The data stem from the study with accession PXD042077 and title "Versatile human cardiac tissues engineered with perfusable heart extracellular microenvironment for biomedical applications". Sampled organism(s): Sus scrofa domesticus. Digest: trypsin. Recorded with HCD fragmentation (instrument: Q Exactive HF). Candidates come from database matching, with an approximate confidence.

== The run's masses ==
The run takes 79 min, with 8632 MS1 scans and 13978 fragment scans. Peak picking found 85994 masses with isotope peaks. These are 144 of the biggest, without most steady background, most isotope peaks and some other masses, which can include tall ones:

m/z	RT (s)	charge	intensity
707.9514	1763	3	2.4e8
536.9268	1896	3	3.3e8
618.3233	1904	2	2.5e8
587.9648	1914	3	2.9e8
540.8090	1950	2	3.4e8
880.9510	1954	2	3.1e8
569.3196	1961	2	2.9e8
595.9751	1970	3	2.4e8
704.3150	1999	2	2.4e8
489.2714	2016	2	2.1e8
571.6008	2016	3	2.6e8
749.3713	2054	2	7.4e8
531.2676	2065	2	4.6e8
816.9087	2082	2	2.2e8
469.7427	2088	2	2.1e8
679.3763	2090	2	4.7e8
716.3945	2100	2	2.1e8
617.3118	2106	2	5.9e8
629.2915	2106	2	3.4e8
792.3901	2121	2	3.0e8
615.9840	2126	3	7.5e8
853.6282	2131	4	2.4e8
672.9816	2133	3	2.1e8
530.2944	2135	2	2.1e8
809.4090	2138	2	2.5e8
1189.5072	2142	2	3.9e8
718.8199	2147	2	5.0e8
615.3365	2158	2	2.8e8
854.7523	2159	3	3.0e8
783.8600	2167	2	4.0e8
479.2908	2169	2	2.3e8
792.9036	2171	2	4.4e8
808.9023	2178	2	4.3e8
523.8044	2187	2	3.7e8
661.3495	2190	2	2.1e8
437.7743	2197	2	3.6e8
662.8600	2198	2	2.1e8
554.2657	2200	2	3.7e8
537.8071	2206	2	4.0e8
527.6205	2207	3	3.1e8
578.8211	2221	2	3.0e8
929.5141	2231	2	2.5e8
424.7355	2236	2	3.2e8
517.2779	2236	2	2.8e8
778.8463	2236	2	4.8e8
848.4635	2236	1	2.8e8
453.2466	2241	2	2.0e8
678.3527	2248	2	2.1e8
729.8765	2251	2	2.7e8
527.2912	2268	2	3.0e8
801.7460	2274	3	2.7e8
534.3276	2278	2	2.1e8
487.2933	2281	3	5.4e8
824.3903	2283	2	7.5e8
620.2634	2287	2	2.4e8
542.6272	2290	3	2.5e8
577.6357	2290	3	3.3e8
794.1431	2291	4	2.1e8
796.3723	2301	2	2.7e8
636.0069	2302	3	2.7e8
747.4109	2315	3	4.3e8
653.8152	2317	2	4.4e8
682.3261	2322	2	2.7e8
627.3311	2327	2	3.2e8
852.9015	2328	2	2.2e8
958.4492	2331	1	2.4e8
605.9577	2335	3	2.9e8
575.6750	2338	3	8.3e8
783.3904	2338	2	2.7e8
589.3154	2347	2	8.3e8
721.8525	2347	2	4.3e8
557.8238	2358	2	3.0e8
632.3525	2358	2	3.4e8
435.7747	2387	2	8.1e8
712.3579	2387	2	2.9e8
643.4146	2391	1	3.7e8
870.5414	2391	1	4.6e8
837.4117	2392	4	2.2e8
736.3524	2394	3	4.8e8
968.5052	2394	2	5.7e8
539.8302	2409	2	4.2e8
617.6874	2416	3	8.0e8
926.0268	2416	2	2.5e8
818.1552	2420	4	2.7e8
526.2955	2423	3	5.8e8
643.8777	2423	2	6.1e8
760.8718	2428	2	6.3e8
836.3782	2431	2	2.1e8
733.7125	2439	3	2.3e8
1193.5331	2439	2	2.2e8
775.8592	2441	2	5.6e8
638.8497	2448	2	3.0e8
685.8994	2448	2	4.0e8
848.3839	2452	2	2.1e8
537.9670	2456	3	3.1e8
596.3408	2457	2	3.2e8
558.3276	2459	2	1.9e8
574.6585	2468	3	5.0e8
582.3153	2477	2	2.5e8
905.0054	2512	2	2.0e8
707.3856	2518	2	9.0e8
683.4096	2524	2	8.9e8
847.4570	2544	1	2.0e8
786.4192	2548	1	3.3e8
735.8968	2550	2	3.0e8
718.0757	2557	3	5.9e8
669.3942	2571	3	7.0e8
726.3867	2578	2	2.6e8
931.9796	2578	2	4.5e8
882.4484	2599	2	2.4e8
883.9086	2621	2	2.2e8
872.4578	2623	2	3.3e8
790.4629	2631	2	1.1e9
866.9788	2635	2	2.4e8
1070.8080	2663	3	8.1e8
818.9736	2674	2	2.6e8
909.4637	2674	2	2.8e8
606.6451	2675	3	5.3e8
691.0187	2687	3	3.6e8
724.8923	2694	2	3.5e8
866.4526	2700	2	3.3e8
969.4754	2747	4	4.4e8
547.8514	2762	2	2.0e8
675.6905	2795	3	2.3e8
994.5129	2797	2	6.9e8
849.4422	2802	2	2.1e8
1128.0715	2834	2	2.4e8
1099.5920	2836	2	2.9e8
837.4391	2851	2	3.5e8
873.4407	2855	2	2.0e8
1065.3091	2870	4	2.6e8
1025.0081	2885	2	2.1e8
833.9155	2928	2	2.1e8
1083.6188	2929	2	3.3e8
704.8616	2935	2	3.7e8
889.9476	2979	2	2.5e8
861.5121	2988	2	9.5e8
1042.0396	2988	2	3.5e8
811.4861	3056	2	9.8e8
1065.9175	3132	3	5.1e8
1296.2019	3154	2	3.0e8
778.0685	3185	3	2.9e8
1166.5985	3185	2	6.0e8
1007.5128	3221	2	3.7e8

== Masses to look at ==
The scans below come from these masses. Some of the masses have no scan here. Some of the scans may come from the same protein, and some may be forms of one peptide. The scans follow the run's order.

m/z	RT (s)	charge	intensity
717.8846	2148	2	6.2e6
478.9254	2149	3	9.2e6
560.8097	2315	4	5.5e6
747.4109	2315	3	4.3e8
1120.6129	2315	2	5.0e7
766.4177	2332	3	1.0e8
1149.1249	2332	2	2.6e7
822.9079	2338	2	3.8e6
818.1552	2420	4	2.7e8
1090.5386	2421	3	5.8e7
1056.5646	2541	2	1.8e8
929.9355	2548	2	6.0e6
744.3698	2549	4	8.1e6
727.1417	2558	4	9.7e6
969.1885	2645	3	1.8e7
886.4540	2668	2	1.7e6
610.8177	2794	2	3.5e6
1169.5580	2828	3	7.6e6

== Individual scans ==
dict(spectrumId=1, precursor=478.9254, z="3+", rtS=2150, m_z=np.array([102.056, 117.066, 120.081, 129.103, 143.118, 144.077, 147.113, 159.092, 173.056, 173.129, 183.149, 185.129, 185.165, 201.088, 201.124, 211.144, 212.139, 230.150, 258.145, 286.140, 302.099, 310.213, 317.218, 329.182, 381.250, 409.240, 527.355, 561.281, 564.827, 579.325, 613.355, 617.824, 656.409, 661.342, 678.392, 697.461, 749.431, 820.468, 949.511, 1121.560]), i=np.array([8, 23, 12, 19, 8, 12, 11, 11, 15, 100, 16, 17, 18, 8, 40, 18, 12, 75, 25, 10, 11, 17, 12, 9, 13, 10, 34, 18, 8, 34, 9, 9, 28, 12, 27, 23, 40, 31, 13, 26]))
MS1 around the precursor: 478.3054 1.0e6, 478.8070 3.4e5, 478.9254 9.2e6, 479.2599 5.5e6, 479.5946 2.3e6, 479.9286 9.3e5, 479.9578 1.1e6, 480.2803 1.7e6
Candidates: {"ISLGDEAAVFREK": 0.99}
Fragment ions: Imm-E at 102.056, Imm-F at 120.081, y1-H2O at 129.103, y1 at 147.113, int GD at 173.056, a2 at 173.129, int EA at 201.088, b2 at 201.124, y2-H2O at 258.145, int LGD at 286.140, int GDE at 302.099, y10^2+ at 561.281, y4 at 579.325, y11^2+ at 617.824, y12^2+ at 661.342, y5 at 678.392, y6 at 749.431, y7 at 820.468, y8 at 949.511, y10 at 1121.560

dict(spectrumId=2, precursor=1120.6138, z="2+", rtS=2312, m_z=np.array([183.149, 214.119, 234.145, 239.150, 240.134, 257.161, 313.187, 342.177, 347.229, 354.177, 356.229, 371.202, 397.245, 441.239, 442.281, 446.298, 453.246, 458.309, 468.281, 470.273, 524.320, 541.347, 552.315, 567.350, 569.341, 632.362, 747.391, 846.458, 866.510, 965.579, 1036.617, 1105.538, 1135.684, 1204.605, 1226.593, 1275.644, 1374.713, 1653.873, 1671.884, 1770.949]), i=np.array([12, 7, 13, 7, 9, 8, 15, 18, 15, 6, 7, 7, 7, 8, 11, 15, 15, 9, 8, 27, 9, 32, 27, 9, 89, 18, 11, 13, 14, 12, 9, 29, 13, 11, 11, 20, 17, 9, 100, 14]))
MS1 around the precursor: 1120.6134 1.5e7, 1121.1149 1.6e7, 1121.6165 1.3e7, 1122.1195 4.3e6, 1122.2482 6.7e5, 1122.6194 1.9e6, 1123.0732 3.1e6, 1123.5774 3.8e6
Candidates: {"KQNVVPTVVAVGSDVDADVLSK": 0.99}
Fragment ions: int NV at 214.119, y2 at 234.145, b2-H2O at 239.150, b2-NH3 at 240.134, b2 at 257.161, int NVV at 313.187, int QNV at 342.177, y3 at 347.229, b3-NH3 at 354.177, b3 at 371.202, int VVPT at 397.245, a4 at 442.281, y4 at 446.298, b4-NH3 at 453.246, int PTVVA at 468.281, b4 at 470.273, a5 at 541.347, b5-NH3 at 552.315, int PTVVAV at 567.350, b5 at 569.341, y6 at 632.362, y7 at 747.391, y8 at 846.458, b8 at 866.510, b9 at 965.579, b10 at 1036.617, y11 at 1105.538, b11 at 1135.684, y12 at 1204.605, y13 at 1275.644, y14 at 1374.713, y17-H2O at 1653.873, y17 at 1671.884, y18 at 1770.949

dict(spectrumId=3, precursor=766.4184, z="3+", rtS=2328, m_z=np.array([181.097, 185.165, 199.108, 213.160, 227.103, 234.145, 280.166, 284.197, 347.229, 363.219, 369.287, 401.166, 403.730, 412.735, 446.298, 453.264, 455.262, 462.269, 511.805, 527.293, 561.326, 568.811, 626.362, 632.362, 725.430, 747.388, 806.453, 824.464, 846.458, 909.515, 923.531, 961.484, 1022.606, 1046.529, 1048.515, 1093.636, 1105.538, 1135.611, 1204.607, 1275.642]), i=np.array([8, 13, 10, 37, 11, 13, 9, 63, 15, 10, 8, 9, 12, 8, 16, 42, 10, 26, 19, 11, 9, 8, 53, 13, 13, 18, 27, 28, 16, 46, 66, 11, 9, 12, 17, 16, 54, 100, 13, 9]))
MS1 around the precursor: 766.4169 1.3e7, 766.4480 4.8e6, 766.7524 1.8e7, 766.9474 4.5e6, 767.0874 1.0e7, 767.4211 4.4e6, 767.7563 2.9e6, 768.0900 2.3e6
Against scan 2, this peptide measures about 57.02 Da heavier. Recurring here: that scan's y3, y4, y6, y7, y8, y11, y12 and y13. Moved by the same mass: scan 2's b4 to 527.293, b5 to 626.362, b8 to 923.531, b9 to 1022.606, b10 to 1093.636.
Candidates: {"[+57.0215]-KQNVVPTVVAVGSDVDADVLSK": 0.70}
Fragment ions: int PT-H2O at 181.097, int VL-CO at 185.165, int PT at 199.108, int VL at 213.160, y2 at 234.145, y3 at 347.229, int DVDA at 401.166, b7-H2O^2+ at 403.730, b7^2+ at 412.735, y4 at 446.298, b8-H2O^2+ at 453.264, b8^2+ at 462.269, b9^2+ at 511.805, b4 at 527.293, y5 at 561.326, b5 at 626.362, y6 at 632.362, y7 at 747.388, b7-H2O at 806.453, b7 at 824.464, y8 at 846.458, b8 at 923.531, y9 at 961.484, b9 at 1022.606, y10 at 1048.515, b10 at 1093.636, y11 at 1105.538, y12 at 1204.607, y13 at 1275.642

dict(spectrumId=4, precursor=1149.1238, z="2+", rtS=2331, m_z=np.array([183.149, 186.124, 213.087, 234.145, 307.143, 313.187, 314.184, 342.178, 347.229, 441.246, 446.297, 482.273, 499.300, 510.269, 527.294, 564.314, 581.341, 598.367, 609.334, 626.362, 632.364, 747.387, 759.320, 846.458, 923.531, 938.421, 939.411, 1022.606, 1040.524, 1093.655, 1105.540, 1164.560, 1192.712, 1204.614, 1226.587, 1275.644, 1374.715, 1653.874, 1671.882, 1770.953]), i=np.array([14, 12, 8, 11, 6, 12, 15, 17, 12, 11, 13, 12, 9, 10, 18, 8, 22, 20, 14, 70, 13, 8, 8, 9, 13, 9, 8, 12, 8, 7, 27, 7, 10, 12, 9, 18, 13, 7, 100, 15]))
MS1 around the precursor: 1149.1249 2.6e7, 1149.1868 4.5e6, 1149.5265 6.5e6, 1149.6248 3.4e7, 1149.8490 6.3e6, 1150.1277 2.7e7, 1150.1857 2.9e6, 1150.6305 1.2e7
Against scan 2, the neutral mass is about 57.02 Da heavier. Shared peaks include scan 2's y7, y8, y11, y12, y13, y14, y17 and y18. Shifted by that mass: that scan's b2 to 314.184, b4 to 527.294, b5 to 626.362, b8 to 923.531, b9 to 1022.606.
Candidates: {"[+57.0215]-KQNVVPTVVAVGSDVDADVLSK": 0.85}
Fragment ions: b1 at 186.124, y2 at 234.145, int NVV at 313.187, b2 at 314.184, int QNV at 342.178, y3 at 347.229, int QNVV at 441.246, y4 at 446.297, a4 at 499.300, b4-NH3 at 510.269, b4 at 527.294, a5 at 598.367, b5-NH3 at 609.334, b5 at 626.362, y6 at 632.364, y7 at 747.387, y8 at 846.458, b8 at 923.531, b9 at 1022.606, y11 at 1105.540, b11 at 1192.712, y12 at 1204.614, y13 at 1275.644, y14 at 1374.715, y17-H2O at 1653.874, y17 at 1671.882, y18 at 1770.953

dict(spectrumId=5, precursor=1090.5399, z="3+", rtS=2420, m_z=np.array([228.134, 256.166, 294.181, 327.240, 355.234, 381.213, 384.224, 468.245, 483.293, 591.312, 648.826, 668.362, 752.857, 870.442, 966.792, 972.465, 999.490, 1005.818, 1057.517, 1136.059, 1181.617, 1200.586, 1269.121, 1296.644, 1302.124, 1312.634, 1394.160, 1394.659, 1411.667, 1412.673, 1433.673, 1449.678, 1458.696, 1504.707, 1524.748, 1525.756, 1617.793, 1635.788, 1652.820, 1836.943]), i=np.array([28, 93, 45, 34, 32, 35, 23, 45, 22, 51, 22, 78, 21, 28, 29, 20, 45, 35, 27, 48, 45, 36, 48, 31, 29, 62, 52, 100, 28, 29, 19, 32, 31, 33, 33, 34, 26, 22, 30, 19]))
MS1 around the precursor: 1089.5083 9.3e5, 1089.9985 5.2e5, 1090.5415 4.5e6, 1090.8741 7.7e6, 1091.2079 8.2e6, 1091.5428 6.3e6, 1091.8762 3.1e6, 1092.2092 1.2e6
Candidates: {"VGVVQYSHEGTFEAIQLDDERIDSLSSFK": 0.99}
Fragment ions: int VQ at 228.134, b3 at 256.166, y2 at 294.181, a4 at 327.240, b4 at 355.234, y3 at 381.213, int GVVQ at 384.224, y4 at 468.245, b5 at 483.293, y10^2+ at 591.312, y11^2+ at 648.826, y6 at 668.362, b14^2+ at 752.857, b8 at 870.442, b9 at 999.490, y28^3+ at 1057.517, y20^2+ at 1136.059, y10 at 1181.617, y21^2+ at 1200.586, y22^2+ at 1269.121, y11 at 1296.644, y23^2+ at 1312.634, y24^2+ at 1394.160, y24^2+ M+1 at 1394.659, y12 at 1411.667, y12 M+1 at 1412.673, b13 at 1433.673, y25-NH3^2+ at 1449.678, b14 at 1504.707, y13 at 1524.748, y13 M+1 at 1525.756, b15 at 1617.793, y14-NH3 at 1635.788, y14 at 1652.820, y16 at 1836.943

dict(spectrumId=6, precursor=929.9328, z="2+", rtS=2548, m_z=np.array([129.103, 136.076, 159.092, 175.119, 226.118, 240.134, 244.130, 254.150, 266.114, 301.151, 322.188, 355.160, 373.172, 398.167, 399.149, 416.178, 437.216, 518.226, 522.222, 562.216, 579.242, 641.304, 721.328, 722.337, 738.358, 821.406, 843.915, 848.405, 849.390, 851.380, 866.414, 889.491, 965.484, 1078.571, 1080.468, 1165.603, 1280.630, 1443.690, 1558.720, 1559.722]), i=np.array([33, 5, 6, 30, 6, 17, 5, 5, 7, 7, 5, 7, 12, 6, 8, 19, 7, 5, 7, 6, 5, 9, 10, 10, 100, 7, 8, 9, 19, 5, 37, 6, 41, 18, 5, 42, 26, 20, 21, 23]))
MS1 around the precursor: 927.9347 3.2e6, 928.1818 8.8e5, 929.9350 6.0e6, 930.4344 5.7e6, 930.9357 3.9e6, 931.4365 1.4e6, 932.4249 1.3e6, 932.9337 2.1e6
Candidates: {"[+43.0058]-EKDYDSLVQPGFFDR": 0.90}
Fragment ions: Imm-Y at 136.076, y1 at 175.119, int QP at 226.118, int KD at 244.130, b2 at 301.151, b3-H2O at 398.167, b3-NH3 at 399.149, b3 at 416.178, y3 at 437.216, int KDYD at 522.222, b4-NH3 at 562.216, b4 at 579.242, y5 at 641.304, y6-NH3 at 721.328, y6 at 738.358, y14^2+ at 843.915, y7-H2O at 848.405, y7-NH3 at 849.390, y7 at 866.414, y8 at 965.484, y9 at 1078.571, y10 at 1165.603, y11 at 1280.630, y12 at 1443.690, y13 at 1558.720, y13 M+1 at 1559.722

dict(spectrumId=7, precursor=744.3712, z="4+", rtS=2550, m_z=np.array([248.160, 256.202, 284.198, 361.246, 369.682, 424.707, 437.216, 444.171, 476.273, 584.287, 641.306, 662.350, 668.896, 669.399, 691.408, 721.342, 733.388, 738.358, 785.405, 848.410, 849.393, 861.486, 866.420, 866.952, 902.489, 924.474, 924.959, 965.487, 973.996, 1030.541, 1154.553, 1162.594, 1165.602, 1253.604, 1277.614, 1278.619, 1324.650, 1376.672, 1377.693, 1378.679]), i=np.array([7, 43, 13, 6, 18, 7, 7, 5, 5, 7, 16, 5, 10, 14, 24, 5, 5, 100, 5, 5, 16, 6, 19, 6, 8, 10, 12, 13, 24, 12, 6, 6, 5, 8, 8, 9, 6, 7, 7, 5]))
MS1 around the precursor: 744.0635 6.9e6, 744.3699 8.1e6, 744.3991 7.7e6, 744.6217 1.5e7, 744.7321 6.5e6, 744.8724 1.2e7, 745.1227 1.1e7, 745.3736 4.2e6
Relative to scan 6, this peptide measures about 1115.60 Da heavier. The peaks in common include scan 6's y3, y5, y6, y7, y8 and y10.
Candidates: {"ISLGDEAAVFREKDYDSLVQPGFFDR": 0.90}
Fragment ions: y6^2+ at 369.682, y7-H2O^2+ at 424.707, y3 at 437.216, y4 at 584.287, y5 at 641.306, y6 at 738.358, y7-H2O at 848.410, y7-NH3 at 849.393, y7 at 866.420, y8 at 965.487, y10 at 1165.602, y24-H2O^2+ at 1378.679

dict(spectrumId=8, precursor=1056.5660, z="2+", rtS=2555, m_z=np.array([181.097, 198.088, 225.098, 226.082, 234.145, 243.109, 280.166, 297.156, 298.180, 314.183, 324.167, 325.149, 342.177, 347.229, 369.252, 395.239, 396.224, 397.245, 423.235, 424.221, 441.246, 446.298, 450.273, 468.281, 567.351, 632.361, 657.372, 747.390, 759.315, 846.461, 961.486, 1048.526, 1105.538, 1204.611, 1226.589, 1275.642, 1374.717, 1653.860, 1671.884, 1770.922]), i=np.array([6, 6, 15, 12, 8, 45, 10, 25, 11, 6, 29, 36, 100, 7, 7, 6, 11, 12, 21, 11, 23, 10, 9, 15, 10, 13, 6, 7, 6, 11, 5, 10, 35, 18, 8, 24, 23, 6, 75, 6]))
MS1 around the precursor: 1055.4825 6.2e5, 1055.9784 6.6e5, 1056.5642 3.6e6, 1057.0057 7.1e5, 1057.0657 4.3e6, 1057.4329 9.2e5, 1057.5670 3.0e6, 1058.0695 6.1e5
Compared with scan 2, this peptide measures about 128.10 Da lighter. Recurring here: that scan's y6, y7, y8, y11, y12, y13, y14 and y17. Moved by the same mass: scan 2's b3 to 243.109 (b2 here), b4 to 342.177 (b3 here), b5 to 441.246 (b4 here).
Candidates: {"QNVVPTVVAVGSDVDADVLSK": 0.99}
Fragment ions: b2-H2O at 225.098, b2-NH3 at 226.082, y2 at 234.145, b2 at 243.109, a3 at 314.183, b3-H2O at 324.167, b3-NH3 at 325.149, b3 at 342.177, y3 at 347.229, int VVAV at 369.252, int VVPT at 397.245, b4-H2O at 423.235, b4-NH3 at 424.221, b4 at 441.246, y4 at 446.298, int PTVVA at 468.281, int PTVVAV at 567.351, y6 at 632.361, y7 at 747.390, y8 at 846.461, y9 at 961.486, y10 at 1048.526, y11 at 1105.538, y12 at 1204.611, y13 at 1275.642, y14 at 1374.717, y17-H2O at 1653.860, y17 at 1671.884

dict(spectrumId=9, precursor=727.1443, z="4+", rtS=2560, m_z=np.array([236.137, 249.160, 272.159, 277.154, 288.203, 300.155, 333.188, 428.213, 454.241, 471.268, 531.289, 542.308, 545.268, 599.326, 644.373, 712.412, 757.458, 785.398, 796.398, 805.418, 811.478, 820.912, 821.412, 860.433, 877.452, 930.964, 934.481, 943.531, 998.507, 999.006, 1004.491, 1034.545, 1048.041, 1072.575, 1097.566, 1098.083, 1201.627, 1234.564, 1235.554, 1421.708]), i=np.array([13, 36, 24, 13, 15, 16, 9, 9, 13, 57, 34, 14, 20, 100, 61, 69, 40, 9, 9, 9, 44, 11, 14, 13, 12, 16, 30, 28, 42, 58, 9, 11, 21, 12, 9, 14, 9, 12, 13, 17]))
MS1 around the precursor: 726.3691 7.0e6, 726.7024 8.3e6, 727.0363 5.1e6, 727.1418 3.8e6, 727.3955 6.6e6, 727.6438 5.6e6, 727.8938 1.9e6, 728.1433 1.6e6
Candidates: {"YLNSFSH[+57.0215]VGTGIVHAINQVVLGAPAGAR": 0.20, "YLNSFSHVGTGIVH[+57.0215]AINQVVLGAPAGAR": 0.15}
Fragment ions for the leading candidate: y5^2+ at 236.137, a2 at 249.160, int TGI at 272.159, b2 at 277.154, y5-NH3 at 454.241, y5 at 471.268, y6 at 542.308, y7 at 599.326, y8 at 712.412, b14^2+ at 785.398, y9 at 811.478, b15^2+ at 820.912, b15^2+ M+1 at 821.412, b16^2+ at 877.452, b17^2+ at 934.481, b18^2+ at 998.507, b18^2+ M+1 at 999.006, b19^2+ at 1048.041, b20^2+ at 1097.566

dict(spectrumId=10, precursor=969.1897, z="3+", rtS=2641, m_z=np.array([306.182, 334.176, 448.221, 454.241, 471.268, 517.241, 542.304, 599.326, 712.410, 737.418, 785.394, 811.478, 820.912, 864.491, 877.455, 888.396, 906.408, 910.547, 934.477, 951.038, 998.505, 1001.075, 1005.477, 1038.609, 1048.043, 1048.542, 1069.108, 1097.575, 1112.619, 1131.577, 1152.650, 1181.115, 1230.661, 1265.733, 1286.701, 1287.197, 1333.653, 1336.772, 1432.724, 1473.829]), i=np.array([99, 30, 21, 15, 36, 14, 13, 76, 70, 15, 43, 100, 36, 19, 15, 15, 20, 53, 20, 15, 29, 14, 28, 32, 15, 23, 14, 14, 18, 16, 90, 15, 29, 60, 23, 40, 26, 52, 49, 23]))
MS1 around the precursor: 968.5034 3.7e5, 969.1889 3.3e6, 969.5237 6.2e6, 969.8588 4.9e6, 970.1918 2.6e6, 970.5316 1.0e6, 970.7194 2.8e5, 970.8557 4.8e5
Candidates: {"[+57.0215]-YLNSFSHVGTGIVHAINQVVLGAPAGAR": 0.50}
Fragment ions: a2 at 306.182, b2 at 334.176, b3 at 448.221, y5-NH3 at 454.241, y5 at 471.268, b4-H2O at 517.241, y6 at 542.304, y7 at 599.326, y8 at 712.410, y15^2+ at 737.418, b14^2+ at 785.394, y9 at 811.478, b15^2+ at 820.912, b16^2+ at 877.455, b7-H2O at 888.396, b7 at 906.408, y10 at 910.547, b17^2+ at 934.477, y20^2+ at 951.038, b18^2+ at 998.505, b8 at 1005.477, y11 at 1038.609, b19^2+ at 1048.043, b19^2+ M+1 at 1048.542, y22^2+ at 1069.108, b20^2+ at 1097.575, y23^2+ at 1112.619, y12 at 1152.650, y13 at 1265.733, y26^2+ at 1286.701, y26^2+ M+1 at 1287.197, b12 at 1333.653, y14 at 1336.772, b13 at 1432.724, y15 at 1473.829

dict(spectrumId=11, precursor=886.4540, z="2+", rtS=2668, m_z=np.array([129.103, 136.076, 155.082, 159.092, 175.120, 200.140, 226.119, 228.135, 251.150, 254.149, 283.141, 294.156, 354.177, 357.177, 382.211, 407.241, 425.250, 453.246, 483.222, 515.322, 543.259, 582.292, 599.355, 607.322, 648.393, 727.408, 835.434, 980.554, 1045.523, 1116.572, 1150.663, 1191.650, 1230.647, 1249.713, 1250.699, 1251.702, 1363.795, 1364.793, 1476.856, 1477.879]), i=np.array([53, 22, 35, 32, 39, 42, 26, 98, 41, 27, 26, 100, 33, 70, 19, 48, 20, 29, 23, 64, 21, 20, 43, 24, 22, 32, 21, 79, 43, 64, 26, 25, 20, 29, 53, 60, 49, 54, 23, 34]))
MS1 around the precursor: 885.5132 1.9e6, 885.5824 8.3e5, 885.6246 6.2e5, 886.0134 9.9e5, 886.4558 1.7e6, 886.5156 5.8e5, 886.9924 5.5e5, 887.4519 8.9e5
Candidates: {"NLEWIAGGTWT[+27.9949]PSALK": 0.20, "NLEWIAGGT[+27.9949]WTPSALK": 0.15}
Fragment ions for the leading candidate: y1-H2O at 129.103, Imm-W at 159.092, a2 at 200.140, b2 at 228.135, b3 at 357.177, y5 at 515.322, b4 at 543.259, y10 at 1045.523, y11 at 1116.572

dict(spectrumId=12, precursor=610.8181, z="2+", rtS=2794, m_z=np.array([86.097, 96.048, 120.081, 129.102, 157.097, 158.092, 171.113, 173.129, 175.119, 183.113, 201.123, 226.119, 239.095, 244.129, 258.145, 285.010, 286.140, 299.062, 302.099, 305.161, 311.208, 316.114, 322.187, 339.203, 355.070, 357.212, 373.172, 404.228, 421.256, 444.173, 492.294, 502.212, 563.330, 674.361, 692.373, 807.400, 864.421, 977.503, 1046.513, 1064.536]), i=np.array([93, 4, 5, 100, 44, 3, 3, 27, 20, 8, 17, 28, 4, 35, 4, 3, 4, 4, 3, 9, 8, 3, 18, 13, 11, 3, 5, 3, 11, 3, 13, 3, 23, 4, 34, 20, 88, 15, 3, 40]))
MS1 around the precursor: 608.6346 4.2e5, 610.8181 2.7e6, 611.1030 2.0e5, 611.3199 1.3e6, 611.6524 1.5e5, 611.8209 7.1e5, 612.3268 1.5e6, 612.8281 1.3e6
Candidates: {"[+43.0058]-ISLGDEAAVFR": 0.90}
Fragment ions: Imm-L/I at 86.097, Imm-F at 120.081, a1 at 129.102, b1 at 157.097, y1-NH3 at 158.092, int LG at 171.113, int SL-CO at 173.129, y1 at 175.119, int SL-H2O at 183.113, int SL at 201.123, b2-H2O at 226.119, b2 at 244.129, int SLG at 258.145, int LGD at 286.140, int GDE at 302.099, y2-NH3 at 305.161, int DEA at 316.114, y2 at 322.187, b3-H2O at 339.203, b3 at 357.212, int SLGD at 373.172, y3-NH3 at 404.228, y3 at 421.256, y4 at 492.294, y5 at 563.330, y6-H2O at 674.361, y6 at 692.373, y7 at 807.400, y8 at 864.421, y9 at 977.503, b10 at 1046.513, y10 at 1064.536

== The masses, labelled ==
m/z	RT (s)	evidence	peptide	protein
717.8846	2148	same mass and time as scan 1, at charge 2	ISLGDEAAVFREK	Collagen alpha-2(VI) chain (A0A480W6C8)
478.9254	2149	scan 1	ISLGDEAAVFREK	Collagen alpha-2(VI) chain (A0A480W6C8)
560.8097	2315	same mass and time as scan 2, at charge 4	KQNVVPTVVAVGSDVDADVLSK	Collagen alpha-2(VI) chain (A0A480W6C8)
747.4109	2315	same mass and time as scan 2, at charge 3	KQNVVPTVVAVGSDVDADVLSK	Collagen alpha-2(VI) chain (A0A480W6C8)
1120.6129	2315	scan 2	KQNVVPTVVAVGSDVDADVLSK	Collagen alpha-2(VI) chain (A0A480W6C8)
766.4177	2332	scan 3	[+57.0215]-KQNVVPTVVAVGSDVDADVLSK (uncertain)	Collagen alpha-2(VI) chain (A0A480W6C8), if the peptide is right
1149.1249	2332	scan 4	[+57.0215]-KQNVVPTVVAVGSDVDADVLSK	Collagen alpha-2(VI) chain (A0A480W6C8)
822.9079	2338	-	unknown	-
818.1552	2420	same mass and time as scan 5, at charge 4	VGVVQYSHEGTFEAIQLDDERIDSLSSFK	Collagen alpha-2(VI) chain (A0A480W6C8)
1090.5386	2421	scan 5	VGVVQYSHEGTFEAIQLDDERIDSLSSFK	Collagen alpha-2(VI) chain (A0A480W6C8)
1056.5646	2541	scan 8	QNVVPTVVAVGSDVDADVLSK	Collagen alpha-2(VI) chain (A0A480W6C8)
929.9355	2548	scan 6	[+43.0058]-EKDYDSLVQPGFFDR	Collagen alpha-2(VI) chain (A0A480W6C8)
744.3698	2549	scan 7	ISLGDEAAVFREKDYDSLVQPGFFDR	Collagen alpha-2(VI) chain (A0A480W6C8)
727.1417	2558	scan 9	YLNSFSH[+57.0215]VGTGIVHAINQVVLGAPAGAR (only a guess)	Collagen alpha-2(VI) chain (A0A480W6C8), if the peptide is right
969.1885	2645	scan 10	[+57.0215]-YLNSFSHVGTGIVHAINQVVLGAPAGAR (only a guess)	Collagen alpha-2(VI) chain (A0A480W6C8), if the peptide is right
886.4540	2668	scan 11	NLEWIAGGTWT[+27.9949]PSALK (only a guess)	Collagen alpha-2(VI) chain (A0A480W6C8), if the peptide is right
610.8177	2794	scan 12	[+43.0058]-ISLGDEAAVFR	Collagen alpha-2(VI) chain (A0A480W6C8)
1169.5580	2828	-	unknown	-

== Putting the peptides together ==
- Scans 1, 2, 4, 5, 6, 7, 8 and 12: 7 peptides of Collagen alpha-2(VI) chain (A0A480W6C8). These scans cover residues 668-696 and 974-1021 of its 1027 residues. Scans 3, 9, 10 and 11 may belong here too.